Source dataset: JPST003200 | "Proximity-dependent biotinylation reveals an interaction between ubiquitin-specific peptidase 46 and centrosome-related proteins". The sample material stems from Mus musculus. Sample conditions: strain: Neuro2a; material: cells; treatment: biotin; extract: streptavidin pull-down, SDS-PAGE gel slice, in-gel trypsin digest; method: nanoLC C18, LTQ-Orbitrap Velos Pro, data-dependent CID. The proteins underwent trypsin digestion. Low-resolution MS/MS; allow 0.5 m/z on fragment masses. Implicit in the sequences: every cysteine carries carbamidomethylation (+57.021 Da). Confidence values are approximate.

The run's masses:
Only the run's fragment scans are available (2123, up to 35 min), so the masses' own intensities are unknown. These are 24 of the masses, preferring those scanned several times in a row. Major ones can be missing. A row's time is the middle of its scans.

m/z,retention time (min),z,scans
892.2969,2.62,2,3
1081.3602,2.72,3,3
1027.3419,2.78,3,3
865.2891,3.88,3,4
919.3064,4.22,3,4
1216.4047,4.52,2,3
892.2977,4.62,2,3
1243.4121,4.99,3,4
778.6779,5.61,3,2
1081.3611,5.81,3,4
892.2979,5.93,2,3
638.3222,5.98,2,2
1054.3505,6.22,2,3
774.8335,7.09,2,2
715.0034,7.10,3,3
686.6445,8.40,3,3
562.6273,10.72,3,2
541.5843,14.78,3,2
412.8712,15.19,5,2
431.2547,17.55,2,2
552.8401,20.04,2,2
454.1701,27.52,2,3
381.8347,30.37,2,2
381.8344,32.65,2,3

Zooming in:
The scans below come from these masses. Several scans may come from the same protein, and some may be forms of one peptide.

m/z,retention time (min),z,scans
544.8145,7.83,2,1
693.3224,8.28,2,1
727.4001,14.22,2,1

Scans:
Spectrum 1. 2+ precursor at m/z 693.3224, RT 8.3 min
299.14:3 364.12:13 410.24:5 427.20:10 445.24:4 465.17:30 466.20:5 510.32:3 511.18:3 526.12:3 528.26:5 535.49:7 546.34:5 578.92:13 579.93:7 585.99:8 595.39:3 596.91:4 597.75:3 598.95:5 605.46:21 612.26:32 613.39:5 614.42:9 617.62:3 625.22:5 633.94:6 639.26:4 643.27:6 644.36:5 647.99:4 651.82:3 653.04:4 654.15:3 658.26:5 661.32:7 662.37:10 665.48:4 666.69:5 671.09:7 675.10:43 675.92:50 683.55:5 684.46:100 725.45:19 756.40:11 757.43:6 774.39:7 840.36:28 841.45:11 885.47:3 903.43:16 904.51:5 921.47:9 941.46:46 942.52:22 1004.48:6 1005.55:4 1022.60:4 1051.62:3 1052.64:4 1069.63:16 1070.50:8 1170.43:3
Call: TGGTQTDLFTCGK - confident
From: Transcription elongation factor A protein 1 (Tcea1, P10711)
Matched peaks:
* 299.14 = b4-H2O
* 364.12 = y3
* 427.20 = b5-H2O
* 445.24 = b5
* 465.17 = y4
* 466.20 = y4 isotope
* 528.26 = b6-H2O
* 546.34 = b6
* 585.99 = y10^2+
* 605.46 = y11-H2O^2+
* 612.26 = y5
* 613.39 = y5 isotope
* 614.42 = y11^2+
* 643.27 = b7-H2O
* 661.32 = b7
* 684.46 = precursor-H2O^2+
* 725.45 = y6
* 756.40 = b8-H2O
* 774.39 = b8
* 840.36 = y7
* 841.45 = y7 isotope
* 903.43 = b9-H2O
* 921.47 = b9
* 941.46 = y8
* 942.52 = y8 isotope
* 1004.48 = b10-H2O
* 1022.60 = b10
* 1069.63 = y9
* 1070.50 = y9 isotope

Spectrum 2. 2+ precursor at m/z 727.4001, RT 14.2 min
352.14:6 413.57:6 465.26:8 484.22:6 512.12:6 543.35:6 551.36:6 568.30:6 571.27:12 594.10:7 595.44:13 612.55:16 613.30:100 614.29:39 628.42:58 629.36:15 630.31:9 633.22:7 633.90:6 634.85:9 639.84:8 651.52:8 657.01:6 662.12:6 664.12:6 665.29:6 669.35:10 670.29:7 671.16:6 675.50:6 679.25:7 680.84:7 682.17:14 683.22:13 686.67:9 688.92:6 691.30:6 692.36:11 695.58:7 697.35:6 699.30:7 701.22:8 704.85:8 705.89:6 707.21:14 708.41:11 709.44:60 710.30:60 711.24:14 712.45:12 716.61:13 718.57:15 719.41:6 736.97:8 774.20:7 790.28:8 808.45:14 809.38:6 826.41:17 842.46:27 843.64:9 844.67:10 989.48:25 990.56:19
Call: TSYLFITGPEVVK - confident
From: Propionyl-CoA carboxylase beta chain, mitochondrial (Pccb, Q99MN9)
Matched peaks:
* 352.14 = b3
* 465.26 = b4
* 571.27 = y5
* 628.42 = y6
* 629.36 = y6 isotope
* 707.21 = b6-H2O
* 718.57 = precursor-H2O^2+
* 808.45 = b7-H2O
* 809.38 = b7-H2O isotope
* 826.41 = b7
* 842.46 = y8
* 843.64 = y8 isotope
* 989.48 = y9
* 990.56 = y9 isotope

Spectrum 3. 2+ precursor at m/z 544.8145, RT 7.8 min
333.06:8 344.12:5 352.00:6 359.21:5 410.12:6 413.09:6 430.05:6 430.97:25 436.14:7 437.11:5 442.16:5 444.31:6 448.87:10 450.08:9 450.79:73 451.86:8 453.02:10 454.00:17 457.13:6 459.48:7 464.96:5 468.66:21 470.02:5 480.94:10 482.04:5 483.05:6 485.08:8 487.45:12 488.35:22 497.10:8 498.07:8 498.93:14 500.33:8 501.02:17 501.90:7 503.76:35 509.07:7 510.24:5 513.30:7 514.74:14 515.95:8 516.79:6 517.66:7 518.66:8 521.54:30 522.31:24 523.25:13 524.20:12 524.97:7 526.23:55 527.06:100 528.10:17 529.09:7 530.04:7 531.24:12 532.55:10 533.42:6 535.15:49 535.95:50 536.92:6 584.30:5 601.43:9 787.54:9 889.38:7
Call: IGMSVNALRK - probable
From: Transcription elongation factor A protein 1 (Tcea1, P10711)
Matched peaks:
* 487.45 = y4
* 488.35 = b5 or y9^2+
* 535.95 = precursor-H2O^2+
* 601.43 = y5
* 787.54 = y7

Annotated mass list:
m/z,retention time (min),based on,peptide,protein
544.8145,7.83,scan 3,IGMSVNALRK,Tcea1
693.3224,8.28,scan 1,TGGTQTDLFTCGK,Tcea1
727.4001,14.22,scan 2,TSYLFITGPEVVK,Pccb

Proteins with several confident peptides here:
- Scans 1 and 3: 2 peptides of Transcription elongation factor A protein 1 (Tcea1, P10711). These scans cover residues 46-55 and 253-265 of its 301 residues.